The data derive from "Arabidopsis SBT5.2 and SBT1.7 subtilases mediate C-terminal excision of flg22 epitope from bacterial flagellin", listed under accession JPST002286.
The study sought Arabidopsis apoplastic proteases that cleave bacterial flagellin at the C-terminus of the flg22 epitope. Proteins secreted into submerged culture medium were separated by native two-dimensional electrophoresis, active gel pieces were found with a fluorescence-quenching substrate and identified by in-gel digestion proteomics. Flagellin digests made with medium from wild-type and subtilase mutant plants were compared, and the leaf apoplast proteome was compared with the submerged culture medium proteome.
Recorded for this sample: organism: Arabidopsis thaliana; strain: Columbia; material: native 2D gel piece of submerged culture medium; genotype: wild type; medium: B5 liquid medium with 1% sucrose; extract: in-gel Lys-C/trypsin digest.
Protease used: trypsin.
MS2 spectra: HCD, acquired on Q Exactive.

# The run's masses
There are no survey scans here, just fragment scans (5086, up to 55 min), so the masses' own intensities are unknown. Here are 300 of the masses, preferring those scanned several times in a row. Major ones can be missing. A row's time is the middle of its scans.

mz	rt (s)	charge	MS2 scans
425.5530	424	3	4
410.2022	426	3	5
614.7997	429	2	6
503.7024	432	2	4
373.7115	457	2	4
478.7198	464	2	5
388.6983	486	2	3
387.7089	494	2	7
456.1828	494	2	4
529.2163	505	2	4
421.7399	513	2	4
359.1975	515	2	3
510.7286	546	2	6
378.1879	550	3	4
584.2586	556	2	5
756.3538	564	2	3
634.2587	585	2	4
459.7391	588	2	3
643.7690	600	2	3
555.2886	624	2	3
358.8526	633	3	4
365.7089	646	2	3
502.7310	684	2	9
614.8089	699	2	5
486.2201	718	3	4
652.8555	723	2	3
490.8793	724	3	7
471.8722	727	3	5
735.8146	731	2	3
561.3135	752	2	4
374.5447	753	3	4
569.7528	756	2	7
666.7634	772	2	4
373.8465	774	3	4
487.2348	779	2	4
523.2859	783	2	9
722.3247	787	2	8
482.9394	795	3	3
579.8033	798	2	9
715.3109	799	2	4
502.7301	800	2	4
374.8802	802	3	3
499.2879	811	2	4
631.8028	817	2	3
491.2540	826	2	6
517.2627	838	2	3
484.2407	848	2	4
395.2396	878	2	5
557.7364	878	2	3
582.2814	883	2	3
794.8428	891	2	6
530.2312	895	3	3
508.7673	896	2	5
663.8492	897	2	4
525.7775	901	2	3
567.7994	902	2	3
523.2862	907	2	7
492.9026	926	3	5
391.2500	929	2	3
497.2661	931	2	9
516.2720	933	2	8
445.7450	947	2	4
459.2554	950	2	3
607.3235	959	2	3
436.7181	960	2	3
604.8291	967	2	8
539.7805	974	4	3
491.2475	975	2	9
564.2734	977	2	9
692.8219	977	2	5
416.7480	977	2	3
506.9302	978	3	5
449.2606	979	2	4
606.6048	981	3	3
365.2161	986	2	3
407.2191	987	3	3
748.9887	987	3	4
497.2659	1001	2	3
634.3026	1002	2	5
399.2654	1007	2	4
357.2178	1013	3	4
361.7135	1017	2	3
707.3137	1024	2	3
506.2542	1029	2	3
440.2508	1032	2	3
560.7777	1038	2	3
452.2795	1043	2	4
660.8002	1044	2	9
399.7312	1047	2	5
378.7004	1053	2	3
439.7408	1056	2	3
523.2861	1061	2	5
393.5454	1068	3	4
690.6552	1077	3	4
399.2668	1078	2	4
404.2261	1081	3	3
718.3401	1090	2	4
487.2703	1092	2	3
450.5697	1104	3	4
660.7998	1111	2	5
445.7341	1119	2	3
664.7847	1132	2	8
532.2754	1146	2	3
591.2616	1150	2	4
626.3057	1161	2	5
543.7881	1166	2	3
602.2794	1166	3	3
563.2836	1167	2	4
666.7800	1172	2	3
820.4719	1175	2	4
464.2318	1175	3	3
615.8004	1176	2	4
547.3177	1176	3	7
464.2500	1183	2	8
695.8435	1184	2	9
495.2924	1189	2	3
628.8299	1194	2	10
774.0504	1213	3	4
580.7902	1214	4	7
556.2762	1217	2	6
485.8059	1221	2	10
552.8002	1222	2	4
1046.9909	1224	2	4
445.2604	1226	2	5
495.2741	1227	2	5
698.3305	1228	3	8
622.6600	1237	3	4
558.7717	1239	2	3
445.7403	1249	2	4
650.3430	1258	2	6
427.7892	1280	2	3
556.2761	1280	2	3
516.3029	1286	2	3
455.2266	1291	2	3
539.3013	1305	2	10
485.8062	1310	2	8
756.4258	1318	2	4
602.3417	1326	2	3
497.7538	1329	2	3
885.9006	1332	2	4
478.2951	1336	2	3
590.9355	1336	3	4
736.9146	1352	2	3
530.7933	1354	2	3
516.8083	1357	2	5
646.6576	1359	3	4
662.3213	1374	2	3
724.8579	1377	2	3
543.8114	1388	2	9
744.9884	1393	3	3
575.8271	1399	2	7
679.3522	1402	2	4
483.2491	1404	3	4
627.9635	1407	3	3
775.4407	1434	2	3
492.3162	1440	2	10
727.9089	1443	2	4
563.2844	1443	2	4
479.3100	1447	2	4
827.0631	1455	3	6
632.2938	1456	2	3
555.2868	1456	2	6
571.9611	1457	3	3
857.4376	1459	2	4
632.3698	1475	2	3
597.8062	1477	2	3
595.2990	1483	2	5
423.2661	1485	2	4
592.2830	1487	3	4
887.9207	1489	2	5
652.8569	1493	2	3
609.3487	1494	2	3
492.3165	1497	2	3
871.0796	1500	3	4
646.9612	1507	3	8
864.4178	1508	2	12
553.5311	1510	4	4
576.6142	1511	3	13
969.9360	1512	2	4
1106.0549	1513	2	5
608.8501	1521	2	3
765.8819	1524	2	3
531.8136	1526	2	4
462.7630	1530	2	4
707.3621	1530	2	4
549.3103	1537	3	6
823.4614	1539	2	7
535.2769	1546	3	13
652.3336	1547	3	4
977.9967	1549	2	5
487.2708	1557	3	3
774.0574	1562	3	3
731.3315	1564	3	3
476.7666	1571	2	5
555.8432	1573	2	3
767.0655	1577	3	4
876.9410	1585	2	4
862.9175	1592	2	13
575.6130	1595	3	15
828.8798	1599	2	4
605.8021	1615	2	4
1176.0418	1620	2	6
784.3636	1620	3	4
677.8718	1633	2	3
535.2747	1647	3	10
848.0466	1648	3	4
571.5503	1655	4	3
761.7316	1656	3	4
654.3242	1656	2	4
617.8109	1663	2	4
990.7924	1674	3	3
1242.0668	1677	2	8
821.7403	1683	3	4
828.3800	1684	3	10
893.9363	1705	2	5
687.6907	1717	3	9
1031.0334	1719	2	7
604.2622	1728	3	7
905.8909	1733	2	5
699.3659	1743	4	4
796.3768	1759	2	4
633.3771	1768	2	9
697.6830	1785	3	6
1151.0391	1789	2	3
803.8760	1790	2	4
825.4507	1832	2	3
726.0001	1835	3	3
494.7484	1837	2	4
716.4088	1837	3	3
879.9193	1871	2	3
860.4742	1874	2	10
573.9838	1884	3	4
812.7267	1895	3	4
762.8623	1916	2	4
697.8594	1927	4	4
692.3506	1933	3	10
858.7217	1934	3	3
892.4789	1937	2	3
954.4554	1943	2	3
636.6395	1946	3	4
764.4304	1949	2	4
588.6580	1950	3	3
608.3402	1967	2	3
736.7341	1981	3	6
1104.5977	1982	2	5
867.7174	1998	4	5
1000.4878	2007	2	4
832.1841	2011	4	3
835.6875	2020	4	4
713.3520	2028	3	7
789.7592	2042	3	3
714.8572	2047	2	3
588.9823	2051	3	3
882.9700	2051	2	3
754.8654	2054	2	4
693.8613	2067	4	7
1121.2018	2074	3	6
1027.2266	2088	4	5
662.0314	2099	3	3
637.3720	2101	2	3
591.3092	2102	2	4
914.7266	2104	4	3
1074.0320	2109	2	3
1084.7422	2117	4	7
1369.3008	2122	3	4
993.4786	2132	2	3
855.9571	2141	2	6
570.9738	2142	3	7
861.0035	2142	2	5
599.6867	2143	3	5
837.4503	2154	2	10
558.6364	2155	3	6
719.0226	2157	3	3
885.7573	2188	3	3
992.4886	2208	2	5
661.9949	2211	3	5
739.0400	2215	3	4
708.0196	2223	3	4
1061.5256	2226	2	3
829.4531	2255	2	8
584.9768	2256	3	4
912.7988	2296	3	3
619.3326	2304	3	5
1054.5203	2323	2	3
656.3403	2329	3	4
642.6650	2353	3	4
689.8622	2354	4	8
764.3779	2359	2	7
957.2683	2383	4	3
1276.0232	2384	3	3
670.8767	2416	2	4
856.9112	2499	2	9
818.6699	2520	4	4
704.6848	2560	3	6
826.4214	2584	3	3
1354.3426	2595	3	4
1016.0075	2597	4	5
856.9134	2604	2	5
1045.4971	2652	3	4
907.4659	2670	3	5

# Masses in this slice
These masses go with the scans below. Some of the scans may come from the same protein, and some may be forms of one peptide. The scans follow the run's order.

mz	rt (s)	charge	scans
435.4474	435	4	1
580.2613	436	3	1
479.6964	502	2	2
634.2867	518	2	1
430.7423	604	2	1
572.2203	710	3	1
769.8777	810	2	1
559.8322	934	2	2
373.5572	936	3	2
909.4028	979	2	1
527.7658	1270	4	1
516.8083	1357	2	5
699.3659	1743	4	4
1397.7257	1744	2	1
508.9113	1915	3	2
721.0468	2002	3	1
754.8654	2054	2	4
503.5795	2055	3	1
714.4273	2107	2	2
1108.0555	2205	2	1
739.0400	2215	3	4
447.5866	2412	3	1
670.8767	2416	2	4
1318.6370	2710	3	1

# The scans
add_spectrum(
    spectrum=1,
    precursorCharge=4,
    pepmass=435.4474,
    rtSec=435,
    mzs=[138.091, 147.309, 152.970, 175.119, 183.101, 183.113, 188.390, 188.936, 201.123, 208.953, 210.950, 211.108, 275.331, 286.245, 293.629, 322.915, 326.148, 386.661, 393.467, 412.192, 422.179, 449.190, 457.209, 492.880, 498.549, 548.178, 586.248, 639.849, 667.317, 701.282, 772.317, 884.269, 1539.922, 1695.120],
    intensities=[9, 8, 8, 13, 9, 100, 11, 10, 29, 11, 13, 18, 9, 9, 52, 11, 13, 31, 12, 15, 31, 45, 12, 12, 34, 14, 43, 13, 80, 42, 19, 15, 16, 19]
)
Identified fragments: 175.12 [y1] | 449.19 [y3] | 586.25 [y4] | 293.63 [y4++] | 701.28 [y5] | 772.32 [y6] | 386.66 [y6++] | 422.18 [y7++] | 211.11 [b2-H2O] | 667.32 [b6-H2O] | 201.12 [a2] | 326.15 [int NPN]
First choice: EVGERNPNAADHC[Carbamidomethyl]NR - highly likely
From: Stigma-specific STIG1-like protein 1 (At4g26880, Q9SZ28, Arabidopsis thaliana)

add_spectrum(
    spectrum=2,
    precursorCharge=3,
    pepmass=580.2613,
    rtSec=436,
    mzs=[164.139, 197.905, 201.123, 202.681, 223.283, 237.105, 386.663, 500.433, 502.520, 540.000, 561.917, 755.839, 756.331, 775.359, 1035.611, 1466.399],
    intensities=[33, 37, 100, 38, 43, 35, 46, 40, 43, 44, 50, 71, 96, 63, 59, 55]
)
Identified fragments: 386.66 [y6++] | 755.84 [y13++] | 201.12 [a2]
First choice: EVGERNPNAADHC[Carbamidomethyl]NR - about even
From: Stigma-specific STIG1-like protein 1 (At4g26880, Q9SZ28, Arabidopsis thaliana), if the peptide is right

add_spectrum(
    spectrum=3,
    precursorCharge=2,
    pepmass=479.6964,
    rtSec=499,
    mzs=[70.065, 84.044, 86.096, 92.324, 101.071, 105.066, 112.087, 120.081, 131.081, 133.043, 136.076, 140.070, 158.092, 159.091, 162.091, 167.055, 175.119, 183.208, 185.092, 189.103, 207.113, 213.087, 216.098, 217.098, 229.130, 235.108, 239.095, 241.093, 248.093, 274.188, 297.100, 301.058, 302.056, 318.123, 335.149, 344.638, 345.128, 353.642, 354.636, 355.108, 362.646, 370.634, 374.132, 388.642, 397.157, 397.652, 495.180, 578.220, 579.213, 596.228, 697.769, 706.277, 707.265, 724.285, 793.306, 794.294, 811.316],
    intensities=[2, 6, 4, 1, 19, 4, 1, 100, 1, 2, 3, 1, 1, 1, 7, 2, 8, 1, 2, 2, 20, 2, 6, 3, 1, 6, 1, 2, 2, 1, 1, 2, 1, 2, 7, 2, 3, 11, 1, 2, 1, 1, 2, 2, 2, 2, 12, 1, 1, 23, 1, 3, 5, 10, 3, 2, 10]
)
Identified fragments: 175.12 [y1] | 335.15 [y2] | 495.18 [y3] | 596.23 [y4] | 724.29 [y5] | 362.65 [y5++] | 811.32 [y6] | 235.11 [b2] | 158.09 [y1-NH3] | 318.12 [y2-NH3] | 578.22 [y4-H2O] | 706.28 [y5-H2O] | 707.27 [y5-NH3] | 353.64 [y5-H2O++] | 793.31 [y6-H2O] | 794.29 [y6-NH3] | 397.16 [y6-H2O++] | 397.65 [y6-NH3++] | 217.10 [b2-H2O] | 207.11 [a2] | 216.10 [int SQ] | 84.04 [immonium Q-NH3] | 101.07 [immonium Q] | 112.09 [immonium R-NH3] | 120.08 [immonium F] | 133.04 [immonium C(cam)]
First choice: FSQTC[Carbamidomethyl]C[Carbamidomethyl]R - almost certain
From: Stigma-specific STIG1-like protein 1 (At4g26880, Q9SZ28, Arabidopsis thaliana)

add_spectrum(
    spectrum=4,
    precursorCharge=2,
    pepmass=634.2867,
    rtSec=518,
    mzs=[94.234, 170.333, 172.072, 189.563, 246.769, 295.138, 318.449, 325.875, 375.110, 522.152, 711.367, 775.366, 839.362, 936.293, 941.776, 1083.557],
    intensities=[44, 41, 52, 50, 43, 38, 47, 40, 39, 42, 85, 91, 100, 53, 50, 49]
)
Identified fragments: 839.36 [y7] | 172.07 [b2] | 775.37 [y7-CH4SO]
First choice: GNASVPAM[Oxidation]EM[Oxidation]TK - about even
From: 5-methyltetrahydropteroyltriglutamate--homocysteine methyltransferase 1 (MS1, O50008, Arabidopsis thaliana) (or a close relative), if the peptide is right

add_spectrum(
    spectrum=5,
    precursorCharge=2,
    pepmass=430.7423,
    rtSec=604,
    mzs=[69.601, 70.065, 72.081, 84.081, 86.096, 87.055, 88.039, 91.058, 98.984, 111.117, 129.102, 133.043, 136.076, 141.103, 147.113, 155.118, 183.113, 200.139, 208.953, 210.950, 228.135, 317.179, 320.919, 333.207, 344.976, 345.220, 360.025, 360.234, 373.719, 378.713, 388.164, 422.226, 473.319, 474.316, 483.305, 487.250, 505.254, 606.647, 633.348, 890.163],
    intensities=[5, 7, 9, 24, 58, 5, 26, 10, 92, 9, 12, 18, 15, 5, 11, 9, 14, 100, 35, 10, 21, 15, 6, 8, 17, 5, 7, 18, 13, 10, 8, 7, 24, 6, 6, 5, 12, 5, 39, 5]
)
Identified fragments: 147.11 [y1] | 360.23 [y3] | 473.32 [y4] | 633.35 [y5] | 317.18 [y5++] | 373.72 [y6++] | 228.14 [b2] | 388.16 [b3] | 129.10 [y1-H2O] | 87.06 [a1] | 200.14 [a2] | 422.23 [precursor-NH3++] | 84.08 [immonium K-NH3] | 86.10 [immonium L/I] | 133.04 [immonium C(cam)]
First choice: NLC[Carbamidomethyl]LGRK - more likely than not
From: Glycerophosphodiester phosphodiesterase GDPDL3 (GDPDL3, Q9SZ11, Arabidopsis thaliana), if the peptide is right

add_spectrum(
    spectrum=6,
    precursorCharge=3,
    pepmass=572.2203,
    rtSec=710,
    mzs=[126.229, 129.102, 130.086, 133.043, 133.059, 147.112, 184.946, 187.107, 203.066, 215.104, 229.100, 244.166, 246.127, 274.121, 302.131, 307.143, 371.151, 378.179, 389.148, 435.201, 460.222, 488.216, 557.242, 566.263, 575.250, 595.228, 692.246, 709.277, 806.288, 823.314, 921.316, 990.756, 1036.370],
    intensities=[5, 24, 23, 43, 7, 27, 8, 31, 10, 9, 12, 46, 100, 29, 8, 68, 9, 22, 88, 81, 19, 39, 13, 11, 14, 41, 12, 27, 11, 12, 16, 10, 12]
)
Identified fragments: 147.11 [y1] | 307.14 [y2] | 378.18 [y3] | 435.20 [y4] | 595.23 [y5] | 709.28 [y6] | 823.31 [y7] | 274.12 [b2] | 389.15 [b3] | 488.22 [b4] | 575.25 [b5] | 129.10 [y1-H2O] | 130.09 [y1-NH3] | 692.25 [y6-NH3] | 806.29 [y7-NH3] | 921.32 [y8-NH3] | 557.24 [b5-H2O] | 133.04 [a1] | 246.13 [a2] | 460.22 [a4] | 187.11 [int VS] | 203.07 [int SD] | 215.10 [int DV] | 302.13 [int DVS]
First choice: C[Carbamidomethyl]IDVSSDDNNC[Carbamidomethyl]GAC[Carbamidomethyl]K - almost certain
From: Stigma-specific STIG1-like protein 1 (At4g26880, Q9SZ28, Arabidopsis thaliana)

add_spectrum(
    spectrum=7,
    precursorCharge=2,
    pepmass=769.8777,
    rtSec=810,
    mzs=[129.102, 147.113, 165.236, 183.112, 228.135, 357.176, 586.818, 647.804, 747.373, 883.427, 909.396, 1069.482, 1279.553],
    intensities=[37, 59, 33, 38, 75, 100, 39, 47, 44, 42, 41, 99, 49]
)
Identified fragments: 147.11 [y1] | 883.43 [y7] | 1069.48 [y9] | 228.14 [b2] | 357.18 [b3] | 1279.55 [b11] | 129.10 [y1-H2O] | 647.80 [y11-NH3++]
First choice: LNELGEHDNEQLK - almost certain
From: GDSL esterase/lipase At1g28660 (At1g28660, Q9FPE4, Arabidopsis thaliana)

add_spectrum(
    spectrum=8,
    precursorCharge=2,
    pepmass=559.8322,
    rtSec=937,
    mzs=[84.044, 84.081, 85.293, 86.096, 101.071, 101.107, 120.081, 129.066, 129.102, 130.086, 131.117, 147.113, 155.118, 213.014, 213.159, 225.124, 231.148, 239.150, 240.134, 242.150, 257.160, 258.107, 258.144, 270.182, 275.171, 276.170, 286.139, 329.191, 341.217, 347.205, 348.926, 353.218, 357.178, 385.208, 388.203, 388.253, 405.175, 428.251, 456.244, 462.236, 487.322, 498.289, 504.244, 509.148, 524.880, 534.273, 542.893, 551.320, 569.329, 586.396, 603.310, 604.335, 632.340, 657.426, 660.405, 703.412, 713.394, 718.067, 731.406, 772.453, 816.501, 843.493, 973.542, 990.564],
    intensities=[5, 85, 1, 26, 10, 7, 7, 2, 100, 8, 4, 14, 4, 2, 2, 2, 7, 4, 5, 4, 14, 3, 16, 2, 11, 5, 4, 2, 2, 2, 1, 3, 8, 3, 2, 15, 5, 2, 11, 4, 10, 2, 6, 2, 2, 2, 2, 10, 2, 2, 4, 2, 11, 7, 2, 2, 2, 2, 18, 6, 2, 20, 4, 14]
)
Identified fragments: 147.11 [y1] | 275.17 [y2] | 388.25 [y3] | 487.32 [y4] | 586.40 [y5] | 657.43 [y6] | 772.45 [y7] | 843.49 [y8] | 990.56 [y9] | 276.17 [b2] | 347.21 [b3] | 462.24 [b4] | 632.34 [b6] | 731.41 [b7] | 129.10 [y1-H2O] | 130.09 [y1-NH3] | 257.16 [y2-H2O] | 258.14 [y2-NH3] | 973.54 [y9-NH3] | 329.19 [b3-H2O] | 713.39 [b7-H2O] | 101.11 [a1] | 703.41 [a7] | 551.32 [precursor-NH3++] | 213.16 [int VI] | 242.15 [int IQ] | 258.11 [int ADA] | 270.18 [int AVV] | 286.14 [int DAV] | 341.22 [int VIQ] | 357.18 [int ADAV] | 385.21 [int DAVV] | 405.18 [int FADA] | 84.04 [immonium Q-NH3] | 84.08 [immonium K-NH3] | 86.10 [immonium L/I] | 101.07 [immonium Q] | 120.08 [immonium F]
First choice: KFADAVVIQK - almost certain
From: Glycerophosphodiester phosphodiesterase GDPDL3 (GDPDL3, Q9SZ11, Arabidopsis thaliana)

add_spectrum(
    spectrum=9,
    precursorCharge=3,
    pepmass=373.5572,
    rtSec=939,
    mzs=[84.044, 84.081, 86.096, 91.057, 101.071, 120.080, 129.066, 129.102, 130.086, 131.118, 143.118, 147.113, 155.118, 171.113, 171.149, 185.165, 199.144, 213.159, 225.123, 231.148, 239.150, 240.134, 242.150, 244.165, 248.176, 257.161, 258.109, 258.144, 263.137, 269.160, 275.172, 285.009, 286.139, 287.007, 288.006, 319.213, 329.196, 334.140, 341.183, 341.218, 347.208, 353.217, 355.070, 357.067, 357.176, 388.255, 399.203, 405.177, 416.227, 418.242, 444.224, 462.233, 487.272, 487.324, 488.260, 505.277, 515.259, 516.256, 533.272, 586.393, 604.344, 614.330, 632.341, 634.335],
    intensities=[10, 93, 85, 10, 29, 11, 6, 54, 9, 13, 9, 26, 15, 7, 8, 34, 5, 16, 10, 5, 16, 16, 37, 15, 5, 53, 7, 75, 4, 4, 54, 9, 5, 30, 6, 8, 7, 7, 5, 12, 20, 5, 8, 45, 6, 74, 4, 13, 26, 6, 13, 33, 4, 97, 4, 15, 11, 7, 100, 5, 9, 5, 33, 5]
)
Same neutral mass as scan 8, in a different charge state and at about the same time. Recurring here: scan 8's b3, b4, b6, y1, y2, y3, y4 and y5.
Identified fragments: 147.11 [y1] | 275.17 [y2] | 388.26 [y3] | 487.32 [y4] | 244.17 [y4++] | 586.39 [y5] | 347.21 [b3] | 462.23 [b4] | 533.27 [b5] | 632.34 [b6] | 129.10 [y1-H2O] | 130.09 [y1-NH3] | 257.16 [y2-H2O] | 258.14 [y2-NH3] | 487.27 [y9-NH3++] | 329.20 [b3-H2O] | 444.22 [b4-H2O] | 515.26 [b5-H2O] | 614.33 [b6-H2O] | 248.18 [a2] | 319.21 [a3] | 505.28 [a5] | 604.34 [a6] | 143.12 [int AV-CO] | 171.11 [int AV] | 171.15 [int VV-CO] | 185.17 [int VI-CO] | 199.14 [int VV] | 213.16 [int VI] | 242.15 [int IQ] | 258.11 [int ADA] | 286.14 [int DAV] | 334.14 [int FAD] | 341.22 [int VIQ] | 357.18 [int ADAV] | 405.18 [int FADA] | 84.04 [immonium Q-NH3] | 84.08 [immonium K-NH3] | 86.10 [immonium L/I] | 101.07 [immonium Q] | 120.08 [immonium F]
First choice: KFADAVVIQK - almost certain
From: Glycerophosphodiester phosphodiesterase GDPDL3 (GDPDL3, Q9SZ11, Arabidopsis thaliana)

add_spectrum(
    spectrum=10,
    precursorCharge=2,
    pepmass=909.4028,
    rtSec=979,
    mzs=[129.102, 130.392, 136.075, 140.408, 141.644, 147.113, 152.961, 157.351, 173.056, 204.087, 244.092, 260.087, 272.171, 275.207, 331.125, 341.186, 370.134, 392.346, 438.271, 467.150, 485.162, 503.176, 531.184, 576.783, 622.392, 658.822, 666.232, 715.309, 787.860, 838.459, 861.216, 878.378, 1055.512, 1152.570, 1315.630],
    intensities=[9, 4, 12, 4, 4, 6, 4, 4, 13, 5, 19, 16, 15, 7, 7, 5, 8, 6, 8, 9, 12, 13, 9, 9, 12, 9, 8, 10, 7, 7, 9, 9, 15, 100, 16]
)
Identified fragments: 147.11 [y1] | 275.21 [y2] | 438.27 [y3] | 622.39 [y5] | 838.46 [y7] | 1055.51 [y9] | 1152.57 [y10] | 576.78 [y10++] | 1315.63 [y11] | 787.86 [y14++] | 173.06 [b2] | 244.09 [b3] | 331.13 [b4] | 503.18 [b6] | 666.23 [b7] | 129.10 [y1-H2O] | 370.13 [b5-H2O] | 485.16 [b6-H2O] | 260.09 [int SGD] | 531.18 [int PGC[Carbamidomethyl]TD] | 136.08 [immonium Y]
First choice: DGASGDYPGC[Carbamidomethyl]TDLAYKK - almost certain
From: Glycerophosphodiester phosphodiesterase GDPDL3 (GDPDL3, Q9SZ11, Arabidopsis thaliana)

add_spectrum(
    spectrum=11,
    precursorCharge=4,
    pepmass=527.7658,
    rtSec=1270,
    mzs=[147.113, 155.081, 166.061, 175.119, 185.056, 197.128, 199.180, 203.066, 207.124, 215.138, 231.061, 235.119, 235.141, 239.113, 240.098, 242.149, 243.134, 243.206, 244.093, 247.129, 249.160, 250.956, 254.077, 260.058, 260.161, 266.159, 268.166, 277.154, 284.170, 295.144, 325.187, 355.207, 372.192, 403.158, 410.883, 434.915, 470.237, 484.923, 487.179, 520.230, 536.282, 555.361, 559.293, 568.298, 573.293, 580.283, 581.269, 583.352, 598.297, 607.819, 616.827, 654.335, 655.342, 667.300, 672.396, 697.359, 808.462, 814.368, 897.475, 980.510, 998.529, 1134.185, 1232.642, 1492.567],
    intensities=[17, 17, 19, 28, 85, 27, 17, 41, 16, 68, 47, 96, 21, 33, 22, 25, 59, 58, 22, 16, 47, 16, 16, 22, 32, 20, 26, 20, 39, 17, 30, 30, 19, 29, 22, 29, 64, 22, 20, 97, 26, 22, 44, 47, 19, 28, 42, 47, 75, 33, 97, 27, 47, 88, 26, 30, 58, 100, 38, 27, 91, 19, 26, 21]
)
Identified fragments: 147.11 [y1] | 284.17 [y2] | 355.21 [y3] | 470.24 [y4] | 598.30 [y5] | 697.36 [y6] | 897.48 [y8] | 998.53 [y9] | 568.30 [y10++] | 1232.64 [y11] | 616.83 [y11++] | 231.06 [b2] | 487.18 [b4] | 266.16 [y2-H2O] | 580.28 [y5-H2O] | 581.27 [y5-NH3] | 980.51 [y9-H2O] | 559.29 [y10-H2O++] | 607.82 [y11-H2O++] | 203.07 [a2] | 536.28 [int PHTSL]
First choice: DDQQYLLPHTSLVQDAHK - almost certain
From: Glycerophosphodiester phosphodiesterase GDPDL3 (GDPDL3, Q9SZ11, Arabidopsis thaliana)

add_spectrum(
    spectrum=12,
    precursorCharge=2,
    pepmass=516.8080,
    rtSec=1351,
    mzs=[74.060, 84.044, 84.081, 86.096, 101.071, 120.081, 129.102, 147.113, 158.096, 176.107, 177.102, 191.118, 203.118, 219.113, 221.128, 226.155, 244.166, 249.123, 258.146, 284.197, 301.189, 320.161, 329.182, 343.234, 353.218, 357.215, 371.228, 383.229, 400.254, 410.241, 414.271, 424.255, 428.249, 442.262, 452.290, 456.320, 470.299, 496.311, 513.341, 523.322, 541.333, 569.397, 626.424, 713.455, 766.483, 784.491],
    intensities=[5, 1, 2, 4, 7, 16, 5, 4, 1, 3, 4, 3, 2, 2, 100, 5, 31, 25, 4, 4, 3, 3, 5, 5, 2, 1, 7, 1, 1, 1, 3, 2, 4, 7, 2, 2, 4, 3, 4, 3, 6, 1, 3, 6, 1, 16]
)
Identified fragments: 147.11 [y1] | 244.17 [y2] | 343.23 [y3] | 456.32 [y4] | 569.40 [y5] | 626.42 [y6] | 713.46 [y7] | 784.49 [y8] | 249.12 [b2] | 320.16 [b3] | 129.10 [y1-H2O] | 226.16 [y2-H2O] | 766.48 [y8-H2O] | 74.06 [a1] | 221.13 [a2] | 191.12 [int FA-CO] | 219.11 [int FA] | 258.15 [int SGI] | 284.20 [int GIL] | 329.18 [int ASGI] | 371.23 [int SGIL] | 84.08 [immonium K-NH3] | 86.10 [immonium L/I] | 120.08 [immonium F]
First choice: TFASGILVPK - almost certain
From: Glycerophosphodiester phosphodiesterase GDPDL3 (GDPDL3, Q9SZ11, Arabidopsis thaliana) (or a close relative)

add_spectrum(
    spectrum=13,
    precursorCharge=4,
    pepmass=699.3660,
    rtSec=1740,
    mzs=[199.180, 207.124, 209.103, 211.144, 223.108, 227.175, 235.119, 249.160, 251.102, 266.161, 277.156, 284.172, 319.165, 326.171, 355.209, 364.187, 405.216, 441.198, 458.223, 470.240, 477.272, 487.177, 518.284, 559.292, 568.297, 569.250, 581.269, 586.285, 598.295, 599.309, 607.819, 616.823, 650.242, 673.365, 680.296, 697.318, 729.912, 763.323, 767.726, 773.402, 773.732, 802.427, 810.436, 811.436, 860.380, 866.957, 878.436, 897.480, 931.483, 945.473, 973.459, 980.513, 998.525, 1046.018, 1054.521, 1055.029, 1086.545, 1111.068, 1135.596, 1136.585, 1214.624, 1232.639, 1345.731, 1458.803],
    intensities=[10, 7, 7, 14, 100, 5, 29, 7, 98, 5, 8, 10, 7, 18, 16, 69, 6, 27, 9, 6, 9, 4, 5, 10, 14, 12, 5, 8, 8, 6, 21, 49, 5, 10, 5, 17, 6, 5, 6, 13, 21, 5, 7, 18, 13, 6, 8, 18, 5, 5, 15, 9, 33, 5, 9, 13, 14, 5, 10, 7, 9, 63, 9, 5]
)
Relative to scan 11, the neutral mass is about 686.40 Da heavier. The peaks in common include that scan's y3, y4, y5, y8, y9, y10++, y11 and y11++.
Identified fragments: 284.17 [y2] | 355.21 [y3] | 470.24 [y4] | 598.30 [y5] | 897.48 [y8] | 998.53 [y9] | 1135.60 [y10] | 568.30 [y10++] | 1232.64 [y11] | 616.82 [y11++] | 1345.73 [y12] | 673.37 [y12++] | 1458.80 [y13] | 729.91 [y13++] | 811.44 [y14++] | 1054.52 [y18++] | 1111.07 [y19++] | 773.40 [y20+++] | 251.10 [b2] | 364.19 [b3] | 477.27 [b4] | 266.16 [y2-H2O] | 581.27 [y5-NH3] | 980.51 [y9-H2O] | 559.29 [y10-H2O++] | 1214.62 [y11-H2O] | 607.82 [y11-H2O++] | 866.96 [y15-NH3++] | 1046.02 [y18-NH3++] | 223.11 [a2] | 199.18 [int IL-CO] | 207.12 [int PH-CO] | 209.10 [int AH] | 211.14 [int LP] | 227.18 [int IL] | 235.12 [int PH] | 249.16 [int YI-CO] | 277.16 [int YI] | 326.17 [int PLD] | 405.22 [int QYL] | 441.20 [int PLDD] | 487.18 [int DDQQ] | 697.32 [int PLDDQQ] | 773.73 [y20+++ 13C] | 1055.03 [y18++ 13C]
First choice: SYILPLDDQQYLLPHTSLVQDAHK - almost certain
From: Glycerophosphodiester phosphodiesterase GDPDL3 (GDPDL3, Q9SZ11, Arabidopsis thaliana)

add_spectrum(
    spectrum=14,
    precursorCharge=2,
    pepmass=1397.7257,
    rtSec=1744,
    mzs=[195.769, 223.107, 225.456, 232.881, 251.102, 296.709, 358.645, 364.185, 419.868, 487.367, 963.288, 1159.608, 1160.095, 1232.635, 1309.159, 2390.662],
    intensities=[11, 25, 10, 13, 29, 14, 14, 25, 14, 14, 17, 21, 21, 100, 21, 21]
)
The same neutral mass as scan 13, at another charge and at about the same time. Shared peaks include that scan's b2, b3 and y11.
Identified fragments: 1232.64 [y11] | 1159.61 [y20++] | 251.10 [b2] | 364.19 [b3] | 223.11 [a2]
First choice: SYILPLDDQQYLLPHTSLVQDAHK - about even
From: Glycerophosphodiester phosphodiesterase GDPDL3 (GDPDL3, Q9SZ11, Arabidopsis thaliana), if the peptide is right

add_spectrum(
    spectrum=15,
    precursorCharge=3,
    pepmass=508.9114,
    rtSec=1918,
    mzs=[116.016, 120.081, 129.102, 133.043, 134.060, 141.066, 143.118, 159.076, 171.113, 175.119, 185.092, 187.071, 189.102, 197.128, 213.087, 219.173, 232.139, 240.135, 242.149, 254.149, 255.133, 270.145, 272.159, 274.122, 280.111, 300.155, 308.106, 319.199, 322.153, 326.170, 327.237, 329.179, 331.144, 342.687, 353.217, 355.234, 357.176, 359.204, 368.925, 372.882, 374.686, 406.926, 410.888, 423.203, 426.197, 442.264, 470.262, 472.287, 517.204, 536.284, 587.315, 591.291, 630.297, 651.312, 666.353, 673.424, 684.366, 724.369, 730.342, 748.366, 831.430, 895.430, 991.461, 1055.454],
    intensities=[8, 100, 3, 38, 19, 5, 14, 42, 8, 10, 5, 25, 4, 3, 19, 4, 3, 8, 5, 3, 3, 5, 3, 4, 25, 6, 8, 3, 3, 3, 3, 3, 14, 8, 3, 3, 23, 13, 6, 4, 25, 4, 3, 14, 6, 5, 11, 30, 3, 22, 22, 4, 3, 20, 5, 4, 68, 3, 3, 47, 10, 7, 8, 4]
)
Identified fragments: 175.12 [y1] | 322.15 [y2] | 423.20 [y3] | 536.28 [y4] | 651.31 [y5] | 748.37 [y6] | 374.69 [y6++] | 895.43 [y7] | 1055.45 [y8] | 187.07 [b2] | 300.16 [b3] | 357.18 [b4] | 470.26 [b5] | 630.30 [b6] | 359.20 [y3-CH4SO] | 472.29 [y4-CH4SO] | 587.32 [y5-CH4SO] | 684.37 [y6-CH4SO] | 342.69 [y6-CH4SO++] | 831.43 [y7-CH4SO] | 991.46 [y8-CH4SO] | 159.08 [a2] | 272.16 [a3] | 329.18 [a4] | 442.26 [a5] | 143.12 [int LG-CO] | 171.11 [int LG] | 185.09 [int PD-CO] | 213.09 [int PD] | 242.15 [int ALG] | 274.12 [int IC[Carbamidomethyl]] | 280.11 [int C[Carbamidomethyl]F-CO] | 308.11 [int C[Carbamidomethyl]F] | 326.17 [int PDL] | 331.14 [int GIC[Carbamidomethyl]] | 355.23 [int ALGI] | 120.08 [immonium F] | 133.04 [immonium C(cam)]
First choice: DALGIC[Carbamidomethyl]FPDLTM[Oxidation]R - almost certain
From: Glycerophosphodiester phosphodiesterase GDPDL3 (GDPDL3, Q9SZ11, Arabidopsis thaliana)

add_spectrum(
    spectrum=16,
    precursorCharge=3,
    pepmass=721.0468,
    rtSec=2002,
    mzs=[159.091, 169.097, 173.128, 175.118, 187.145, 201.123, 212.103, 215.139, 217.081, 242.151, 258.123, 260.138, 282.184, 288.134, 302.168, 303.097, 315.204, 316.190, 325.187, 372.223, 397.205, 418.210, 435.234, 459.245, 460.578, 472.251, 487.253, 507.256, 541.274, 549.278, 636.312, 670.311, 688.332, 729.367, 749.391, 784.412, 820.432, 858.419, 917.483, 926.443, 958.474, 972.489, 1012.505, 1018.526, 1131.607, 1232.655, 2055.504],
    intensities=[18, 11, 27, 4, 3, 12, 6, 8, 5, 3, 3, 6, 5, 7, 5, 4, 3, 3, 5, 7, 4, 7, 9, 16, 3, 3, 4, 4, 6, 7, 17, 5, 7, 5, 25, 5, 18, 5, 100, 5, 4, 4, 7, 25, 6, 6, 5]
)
Identified fragments: no ion series assigned
First choice: not identified

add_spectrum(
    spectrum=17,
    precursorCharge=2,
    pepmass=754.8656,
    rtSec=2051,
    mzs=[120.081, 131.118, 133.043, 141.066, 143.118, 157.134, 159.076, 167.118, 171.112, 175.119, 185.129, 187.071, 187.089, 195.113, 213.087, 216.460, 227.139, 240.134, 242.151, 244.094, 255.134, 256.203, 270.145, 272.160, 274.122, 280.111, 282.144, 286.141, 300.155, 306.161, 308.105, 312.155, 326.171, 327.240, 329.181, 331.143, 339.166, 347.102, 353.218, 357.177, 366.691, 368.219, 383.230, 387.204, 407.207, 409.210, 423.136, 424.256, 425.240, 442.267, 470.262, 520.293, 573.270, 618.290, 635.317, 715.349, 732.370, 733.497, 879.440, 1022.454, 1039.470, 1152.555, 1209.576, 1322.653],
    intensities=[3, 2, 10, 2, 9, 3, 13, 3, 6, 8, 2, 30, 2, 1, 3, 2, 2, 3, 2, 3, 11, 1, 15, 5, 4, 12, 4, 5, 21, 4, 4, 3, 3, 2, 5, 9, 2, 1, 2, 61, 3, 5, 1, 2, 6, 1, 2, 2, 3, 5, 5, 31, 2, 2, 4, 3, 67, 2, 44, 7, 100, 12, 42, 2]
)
Relative to scan 15, this peptide measures about 16.00 Da lighter. The peaks in common include scan 15's b2, b3, b4, b5 and y1. Shifted by that mass: that scan's y2 to 306.16, y3 to 407.21, y4 to 520.29, y5 to 635.32, y6 to 732.37.
Identified fragments: 175.12 [y1] | 306.16 [y2] | 407.21 [y3] | 520.29 [y4] | 635.32 [y5] | 732.37 [y6] | 366.69 [y6++] | 879.44 [y7] | 1039.47 [y8] | 1152.56 [y9] | 1209.58 [y10] | 1322.65 [y11] | 187.07 [b2] | 300.16 [b3] | 357.18 [b4] | 470.26 [b5] | 618.29 [y5-NH3] | 715.35 [y6-NH3] | 282.14 [b3-H2O] | 339.17 [b4-H2O] | 159.08 [a2] | 272.16 [a3] | 329.18 [a4] | 442.27 [a5] | 143.12 [int LG-CO] | 157.13 [int AL-CO] | 171.11 [int LG] | 185.13 [int AL] | 213.09 [int PD] | 242.15 [int ALG] | 274.12 [int IC[Carbamidomethyl]] | 280.11 [int C[Carbamidomethyl]F-CO] | 308.11 [int C[Carbamidomethyl]F] | 326.17 [int PDL] | 331.14 [int GIC[Carbamidomethyl]] | 120.08 [immonium F] | 133.04 [immonium C(cam)]
First choice: DALGIC[Carbamidomethyl]FPDLTMR - almost certain
From: Glycerophosphodiester phosphodiesterase GDPDL3 (GDPDL3, Q9SZ11, Arabidopsis thaliana)

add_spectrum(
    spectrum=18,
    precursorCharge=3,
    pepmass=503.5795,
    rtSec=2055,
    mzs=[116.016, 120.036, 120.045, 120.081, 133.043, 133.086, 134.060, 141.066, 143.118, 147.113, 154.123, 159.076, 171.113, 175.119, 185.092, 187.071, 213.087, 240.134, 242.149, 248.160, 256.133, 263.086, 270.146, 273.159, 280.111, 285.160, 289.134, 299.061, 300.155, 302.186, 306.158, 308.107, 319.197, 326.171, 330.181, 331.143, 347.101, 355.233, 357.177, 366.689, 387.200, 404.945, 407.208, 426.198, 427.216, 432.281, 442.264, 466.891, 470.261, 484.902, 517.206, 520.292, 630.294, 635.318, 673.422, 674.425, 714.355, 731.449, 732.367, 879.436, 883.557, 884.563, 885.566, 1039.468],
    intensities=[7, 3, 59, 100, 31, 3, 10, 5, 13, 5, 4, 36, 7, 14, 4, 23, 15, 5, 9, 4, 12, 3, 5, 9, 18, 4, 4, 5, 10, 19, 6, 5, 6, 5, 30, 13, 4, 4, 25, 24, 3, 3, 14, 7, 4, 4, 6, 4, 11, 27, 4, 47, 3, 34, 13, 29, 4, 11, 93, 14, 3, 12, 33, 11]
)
The same neutral mass as scan 17, in a different charge state and at about the same time. Shared peaks include that scan's y2, y3, y4, y5, y6, y6++, y7 and y8.
Identified fragments: 175.12 [y1] | 306.16 [y2] | 407.21 [y3] | 520.29 [y4] | 635.32 [y5] | 732.37 [y6] | 366.69 [y6++] | 879.44 [y7] | 1039.47 [y8] | 187.07 [b2] | 300.16 [b3] | 357.18 [b4] | 470.26 [b5] | 630.29 [b6] | 289.13 [y2-NH3] | 714.36 [y6-H2O] | 159.08 [a2] | 442.26 [a5] | 143.12 [int LG-CO] | 171.11 [int LG] | 185.09 [int PD-CO] | 213.09 [int PD] | 242.15 [int ALG] | 280.11 [int C[Carbamidomethyl]F-CO] | 308.11 [int C[Carbamidomethyl]F] | 326.17 [int PDL] | 331.14 [int GIC[Carbamidomethyl]] | 355.23 [int ALGI] | 427.22 [int PDLT] | 120.08 [immonium F] | 133.04 [immonium C(cam)]
First choice: DALGIC[Carbamidomethyl]FPDLTMR - almost certain
From: Glycerophosphodiester phosphodiesterase GDPDL3 (GDPDL3, Q9SZ11, Arabidopsis thaliana)

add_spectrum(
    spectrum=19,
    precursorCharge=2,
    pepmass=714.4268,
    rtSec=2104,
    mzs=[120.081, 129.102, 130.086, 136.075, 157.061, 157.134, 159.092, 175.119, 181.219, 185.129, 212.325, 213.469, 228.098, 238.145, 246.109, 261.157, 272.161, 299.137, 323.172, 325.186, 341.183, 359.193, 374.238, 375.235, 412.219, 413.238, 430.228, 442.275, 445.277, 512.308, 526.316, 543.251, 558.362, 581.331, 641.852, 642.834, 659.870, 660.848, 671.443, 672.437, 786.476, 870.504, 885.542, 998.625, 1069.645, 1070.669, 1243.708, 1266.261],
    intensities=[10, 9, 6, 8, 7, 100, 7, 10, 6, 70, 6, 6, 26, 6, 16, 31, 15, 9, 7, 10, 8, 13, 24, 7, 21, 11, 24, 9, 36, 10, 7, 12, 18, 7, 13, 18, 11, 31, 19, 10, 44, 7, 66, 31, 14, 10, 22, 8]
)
Identified fragments: 261.16 [y3] | 374.24 [y4] | 445.28 [y5] | 558.36 [y6] | 671.44 [y7] | 786.48 [y8] | 885.54 [y9] | 998.63 [y10] | 1069.65 [y11] | 1243.71 [y13] | 185.13 [b2] | 272.16 [b3] | 359.19 [b4] | 430.23 [b5] | 870.50 [b9] | 129.10 [y1-H2O] | 130.09 [y1-NH3] | 341.18 [b4-H2O] | 412.22 [b5-H2O] | 157.13 [a2] | 228.10 [int SSA-H2O] | 246.11 [int SSA] | 413.24 [int DLIA]
First choice: AISSAIVDLIALGGK - almost certain
From: GDSL esterase/lipase At1g28660 (At1g28660, Q9FPE4, Arabidopsis thaliana)

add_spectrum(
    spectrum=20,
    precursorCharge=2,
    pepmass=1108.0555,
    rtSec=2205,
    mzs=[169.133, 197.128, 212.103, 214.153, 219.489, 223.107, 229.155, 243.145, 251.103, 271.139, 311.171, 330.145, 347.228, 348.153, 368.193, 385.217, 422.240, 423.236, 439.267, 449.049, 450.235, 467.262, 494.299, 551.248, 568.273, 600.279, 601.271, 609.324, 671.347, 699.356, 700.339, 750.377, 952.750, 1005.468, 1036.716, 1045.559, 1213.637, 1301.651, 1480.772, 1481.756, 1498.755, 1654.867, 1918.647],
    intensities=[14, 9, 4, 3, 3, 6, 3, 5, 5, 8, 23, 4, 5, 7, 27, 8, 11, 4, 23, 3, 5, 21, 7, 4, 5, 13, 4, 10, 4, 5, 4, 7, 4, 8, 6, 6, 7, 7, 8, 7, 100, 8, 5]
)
Identified fragments: 347.23 [y3] | 494.30 [y4] | 609.32 [y5] | 1213.64 [y10] | 1498.76 [y13] | 1654.87 [y15] | 251.10 [b2] | 348.15 [b3] | 1480.77 [y13-H2O] | 1481.76 [y13-NH3] | 330.15 [b3-H2O] | 600.28 [b6-H2O] | 601.27 [b6-NH3] | 699.36 [b7-H2O] | 700.34 [b7-NH3] | 223.11 [a2] | 169.13 [int PV-CO] | 197.13 [int PV] | 271.14 [int VNG] | 311.17 [int PVN] | 368.19 [int PVNG] | 467.26 [int PVNGV]
First choice: SYPVNGVPTSGWFTIDFSLK - highly likely
From: Glycerophosphodiester phosphodiesterase GDPDL3 (GDPDL3, Q9SZ11, Arabidopsis thaliana)

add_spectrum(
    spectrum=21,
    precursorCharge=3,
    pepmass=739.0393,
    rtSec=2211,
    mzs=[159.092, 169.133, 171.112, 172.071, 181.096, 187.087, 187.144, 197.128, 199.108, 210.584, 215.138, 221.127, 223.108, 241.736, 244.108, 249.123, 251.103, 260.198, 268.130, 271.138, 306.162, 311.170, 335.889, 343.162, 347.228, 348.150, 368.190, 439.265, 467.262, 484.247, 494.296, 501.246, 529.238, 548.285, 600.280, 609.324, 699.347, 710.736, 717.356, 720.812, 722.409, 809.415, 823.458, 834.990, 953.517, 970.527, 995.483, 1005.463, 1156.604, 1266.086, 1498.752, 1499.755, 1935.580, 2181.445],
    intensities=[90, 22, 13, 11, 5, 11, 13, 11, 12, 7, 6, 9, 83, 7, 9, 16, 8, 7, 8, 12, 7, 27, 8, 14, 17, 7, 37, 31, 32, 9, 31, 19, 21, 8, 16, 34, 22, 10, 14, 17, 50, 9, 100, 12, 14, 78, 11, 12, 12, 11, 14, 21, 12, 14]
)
Same neutral mass as scan 20, in a different charge state and at about the same time. The peaks in common include scan 20's b2, b3, y3, y4, y5 and y13.
Identified fragments: 260.20 [y2] | 347.23 [y3] | 494.30 [y4] | 609.32 [y5] | 722.41 [y6] | 823.46 [y7] | 970.53 [y8] | 1156.60 [y9] | 1498.75 [y13] | 251.10 [b2] | 348.15 [b3] | 717.36 [b7] | 600.28 [b6-H2O] | 699.35 [b7-H2O] | 223.11 [a2] | 169.13 [int PV-CO] | 171.11 [int PT-CO] | 172.07 [int NG] | 181.10 [int PT-H2O] | 187.14 [int TI-CO] | 197.13 [int PV] | 199.11 [int PT] | 215.14 [int TI] | 221.13 [int FT-CO] | 244.11 [int GW] | 249.12 [int FT] | 271.14 [int VNG] | 311.17 [int PVN] | 343.16 [int PTSG] | 368.19 [int PVNG] | 467.26 [int PVNGV] | 529.24 [int PTSGW] | 548.29 [int WFTI] | 159.09 [immonium W] | 1499.76 [y13 13C]
First choice: SYPVNGVPTSGWFTIDFSLK - almost certain
From: Glycerophosphodiester phosphodiesterase GDPDL3 (GDPDL3, Q9SZ11, Arabidopsis thaliana)

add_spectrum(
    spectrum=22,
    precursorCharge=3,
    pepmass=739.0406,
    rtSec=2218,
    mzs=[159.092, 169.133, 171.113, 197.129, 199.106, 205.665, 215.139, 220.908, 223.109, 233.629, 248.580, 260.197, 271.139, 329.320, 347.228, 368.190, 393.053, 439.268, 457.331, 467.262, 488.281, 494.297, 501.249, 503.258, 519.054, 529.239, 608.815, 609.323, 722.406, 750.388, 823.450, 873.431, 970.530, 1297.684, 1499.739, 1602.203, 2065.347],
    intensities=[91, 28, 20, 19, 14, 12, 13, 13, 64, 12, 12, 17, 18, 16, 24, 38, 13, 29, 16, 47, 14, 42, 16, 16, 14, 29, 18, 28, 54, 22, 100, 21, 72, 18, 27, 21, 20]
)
Same neutral mass as scan 20, in a different charge state and at about the same time. Recurring here: scan 20's y3, y4 and y5.
Identified fragments: 260.20 [y2] | 347.23 [y3] | 494.30 [y4] | 609.32 [y5] | 722.41 [y6] | 823.45 [y7] | 970.53 [y8] | 223.11 [a2] | 169.13 [int PV-CO] | 171.11 [int PT-CO] | 197.13 [int PV] | 199.11 [int PT] | 215.14 [int TI] | 271.14 [int VNG] | 368.19 [int PVNG] | 467.26 [int PVNGV] | 529.24 [int PTSGW] | 159.09 [immonium W]
First choice: SYPVNGVPTSGWFTIDFSLK - highly likely
From: Glycerophosphodiester phosphodiesterase GDPDL3 (GDPDL3, Q9SZ11, Arabidopsis thaliana)

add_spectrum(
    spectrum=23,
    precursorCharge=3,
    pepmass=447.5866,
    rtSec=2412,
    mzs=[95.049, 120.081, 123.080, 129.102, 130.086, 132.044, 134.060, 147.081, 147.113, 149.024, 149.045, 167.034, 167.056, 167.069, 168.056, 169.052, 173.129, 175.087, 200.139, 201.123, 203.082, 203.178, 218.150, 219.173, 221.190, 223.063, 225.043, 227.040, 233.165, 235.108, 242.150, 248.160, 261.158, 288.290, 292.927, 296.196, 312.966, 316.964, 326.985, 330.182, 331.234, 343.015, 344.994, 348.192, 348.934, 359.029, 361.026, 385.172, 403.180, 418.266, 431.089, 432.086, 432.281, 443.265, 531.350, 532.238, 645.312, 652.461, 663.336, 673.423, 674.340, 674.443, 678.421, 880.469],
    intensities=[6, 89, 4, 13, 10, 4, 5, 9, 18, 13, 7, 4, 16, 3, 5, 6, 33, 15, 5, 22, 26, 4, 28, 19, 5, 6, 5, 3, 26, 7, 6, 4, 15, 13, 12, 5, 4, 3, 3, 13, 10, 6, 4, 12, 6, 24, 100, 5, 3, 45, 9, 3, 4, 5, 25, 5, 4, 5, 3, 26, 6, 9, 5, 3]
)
Identified fragments: 147.11 [y1] | 218.15 [y2] | 331.23 [y3] | 418.27 [y4] | 531.35 [y5] | 678.42 [y6] | 880.47 [y8] | 261.16 [b2] | 348.19 [b3] | 663.34 [b6] | 129.10 [y1-H2O] | 130.09 [y1-NH3] | 200.14 [y2-H2O] | 201.12 [y2-NH3] | 330.18 [b3-H2O] | 443.27 [b4-H2O] | 233.17 [a2] | 235.11 [int FS] | 403.18 [int SLSD] | 120.08 [immonium F]
First choice: LFSLSDFLSLAK - almost certain
From: Glycerophosphodiester phosphodiesterase GDPDL3 (GDPDL3, Q9SZ11, Arabidopsis thaliana)

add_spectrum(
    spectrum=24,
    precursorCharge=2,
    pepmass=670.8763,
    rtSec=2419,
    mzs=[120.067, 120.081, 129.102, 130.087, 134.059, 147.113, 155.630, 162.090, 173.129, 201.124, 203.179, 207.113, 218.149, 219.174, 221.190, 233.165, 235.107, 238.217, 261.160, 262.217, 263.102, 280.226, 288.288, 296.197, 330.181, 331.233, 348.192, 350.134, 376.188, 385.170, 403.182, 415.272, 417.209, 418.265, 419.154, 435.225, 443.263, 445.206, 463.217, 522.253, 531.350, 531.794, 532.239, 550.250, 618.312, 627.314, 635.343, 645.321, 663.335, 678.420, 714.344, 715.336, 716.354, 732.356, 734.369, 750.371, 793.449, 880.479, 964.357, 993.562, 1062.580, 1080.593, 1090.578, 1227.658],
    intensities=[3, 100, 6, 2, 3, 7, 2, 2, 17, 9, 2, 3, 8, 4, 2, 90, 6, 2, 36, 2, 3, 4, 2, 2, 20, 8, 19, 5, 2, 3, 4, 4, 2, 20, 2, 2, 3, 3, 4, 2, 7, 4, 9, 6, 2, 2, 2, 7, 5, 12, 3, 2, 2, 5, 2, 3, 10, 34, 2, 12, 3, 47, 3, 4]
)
Same neutral mass as scan 23, at another charge and at about the same time. Shared peaks include scan 23's b6, y1, y2, y3, y4, y5, y6 and y8.
Identified fragments: 147.11 [y1] | 218.15 [y2] | 331.23 [y3] | 418.27 [y4] | 531.35 [y5] | 678.42 [y6] | 793.45 [y7] | 880.48 [y8] | 993.56 [y9] | 1080.59 [y10] | 1227.66 [y11] | 261.16 [b2] | 348.19 [b3] | 663.34 [b6] | 129.10 [y1-H2O] | 130.09 [y1-NH3] | 201.12 [y2-NH3] | 1062.58 [y10-H2O] | 531.79 [y10-H2O++] | 330.18 [b3-H2O] | 443.26 [b4-H2O] | 645.32 [b6-H2O] | 233.17 [a2] | 635.34 [a6] | 207.11 [int FS-CO] | 235.11 [int FS] | 263.10 [int DF] | 350.13 [int SDF] | 376.19 [int DFL] | 403.18 [int SLSD] | 435.23 [int FSLS] | 463.22 [int LSDF] | 120.08 [immonium F]
First choice: LFSLSDFLSLAK - almost certain
From: Glycerophosphodiester phosphodiesterase GDPDL3 (GDPDL3, Q9SZ11, Arabidopsis thaliana)

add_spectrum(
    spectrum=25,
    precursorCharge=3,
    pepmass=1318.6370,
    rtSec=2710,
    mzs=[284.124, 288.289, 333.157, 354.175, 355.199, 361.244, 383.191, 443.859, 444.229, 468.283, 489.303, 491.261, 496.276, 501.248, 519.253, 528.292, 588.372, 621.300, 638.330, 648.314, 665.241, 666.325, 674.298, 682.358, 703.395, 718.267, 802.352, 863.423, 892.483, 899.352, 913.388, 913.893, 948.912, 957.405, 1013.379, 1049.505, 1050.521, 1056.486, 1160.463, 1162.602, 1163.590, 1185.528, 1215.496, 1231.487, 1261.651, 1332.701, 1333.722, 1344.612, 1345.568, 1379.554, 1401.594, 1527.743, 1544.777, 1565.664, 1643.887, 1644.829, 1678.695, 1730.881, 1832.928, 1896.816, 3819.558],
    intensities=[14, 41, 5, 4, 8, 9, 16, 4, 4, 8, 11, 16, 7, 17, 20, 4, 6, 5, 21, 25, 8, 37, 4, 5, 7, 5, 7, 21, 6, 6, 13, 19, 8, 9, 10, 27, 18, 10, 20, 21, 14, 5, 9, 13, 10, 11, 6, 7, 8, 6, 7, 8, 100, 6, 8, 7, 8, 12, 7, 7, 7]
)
Identified fragments: 361.24 [y3] | 489.30 [y4] | 588.37 [y5] | 703.40 [y6] | 863.42 [y7] | 1049.51 [y8] | 1162.60 [y9] | 1261.65 [y10] | 1332.70 [y11] | 1544.78 [y13] | 1730.88 [y15] | 519.25 [b6] | 666.33 [b7] | 1401.59 [b14] | 1678.70 [b16] | 1896.82 [b18] | 1527.74 [y13-NH3] | 501.25 [b6-H2O] | 648.31 [b7-H2O] | 491.26 [a6] | 638.33 [a7] | 284.12 [int PDA] | 333.16 [int NFA] | 383.19 [int VPDA] | 496.28 [int PDAVL] | 665.24 [int PDSSYD] | 682.36 [int PDAVLW]
First choice: GGFSGLFPDSSYDAYNFAILTSVPDAVLWC[Carbamidomethyl]DVQLTK - highly likely
From: Glycerophosphodiester phosphodiesterase GDPDL3 (GDPDL3, Q9SZ11, Arabidopsis thaliana)

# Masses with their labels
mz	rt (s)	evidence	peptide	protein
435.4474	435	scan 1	EVGERNPNAADHC[Carbamidomethyl]NR	At4g26880
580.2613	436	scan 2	EVGERNPNAADHC[Carbamidomethyl]NR (uncertain)	At4g26880, if the peptide is right
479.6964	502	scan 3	FSQTC[Carbamidomethyl]C[Carbamidomethyl]R	At4g26880
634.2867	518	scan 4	GNASVPAM[Oxidation]EM[Oxidation]TK (uncertain)	MS1 (or a close relative), if the peptide is right
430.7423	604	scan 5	NLC[Carbamidomethyl]LGRK (uncertain)	GDPDL3, if the peptide is right
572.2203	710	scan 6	C[Carbamidomethyl]IDVSSDDNNC[Carbamidomethyl]GAC[Carbamidomethyl]K	At4g26880
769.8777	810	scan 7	LNELGEHDNEQLK	At1g28660
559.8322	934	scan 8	KFADAVVIQK	GDPDL3
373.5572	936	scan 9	KFADAVVIQK	GDPDL3
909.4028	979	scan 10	DGASGDYPGC[Carbamidomethyl]TDLAYKK	GDPDL3
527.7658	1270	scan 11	DDQQYLLPHTSLVQDAHK	GDPDL3
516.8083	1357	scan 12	TFASGILVPK	GDPDL3 (or a close relative)
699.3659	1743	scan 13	SYILPLDDQQYLLPHTSLVQDAHK	GDPDL3
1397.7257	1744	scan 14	SYILPLDDQQYLLPHTSLVQDAHK (uncertain)	GDPDL3, if the peptide is right
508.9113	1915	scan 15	DALGIC[Carbamidomethyl]FPDLTM[Oxidation]R	GDPDL3
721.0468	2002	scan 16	no label	-
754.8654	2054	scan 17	DALGIC[Carbamidomethyl]FPDLTMR	GDPDL3
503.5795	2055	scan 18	DALGIC[Carbamidomethyl]FPDLTMR	GDPDL3
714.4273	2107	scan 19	AISSAIVDLIALGGK	At1g28660
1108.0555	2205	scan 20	SYPVNGVPTSGWFTIDFSLK	GDPDL3
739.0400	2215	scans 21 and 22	SYPVNGVPTSGWFTIDFSLK	GDPDL3
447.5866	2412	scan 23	LFSLSDFLSLAK	GDPDL3
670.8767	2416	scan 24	LFSLSDFLSLAK	GDPDL3
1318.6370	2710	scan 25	GGFSGLFPDSSYDAYNFAILTSVPDAVLWC[Carbamidomethyl]DVQLTK	GDPDL3

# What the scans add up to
- Scans 1, 3 and 6: 3 peptides of Stigma-specific STIG1-like protein 1 (At4g26880, Q9SZ28, Arabidopsis thaliana). These scans cover residues 55-69, 93-107 and 112-118 of its 152 residues. Scan 2 may belong here too.
- Scans 7 and 19: 2 peptides of GDSL esterase/lipase At1g28660 (At1g28660, Q9FPE4, Arabidopsis thaliana). These scans cover residues 204-218 and 256-268 of its 383 residues.
- Scans 8, 9, 10, 11, 12, 13, 15, 17, 18, 20, 21, 22, 23, 24 and 25: 9 peptides of Glycerophosphodiester phosphodiesterase GDPDL3 (GDPDL3, Q9SZ11, Arabidopsis thaliana). These scans cover residues 50-98, 113-132, 257-290, 366-382, 476-487 and 576-585 of its 759 residues. 1 of the peptides could also come from a close relative. Scans 5 and 14 may belong here too.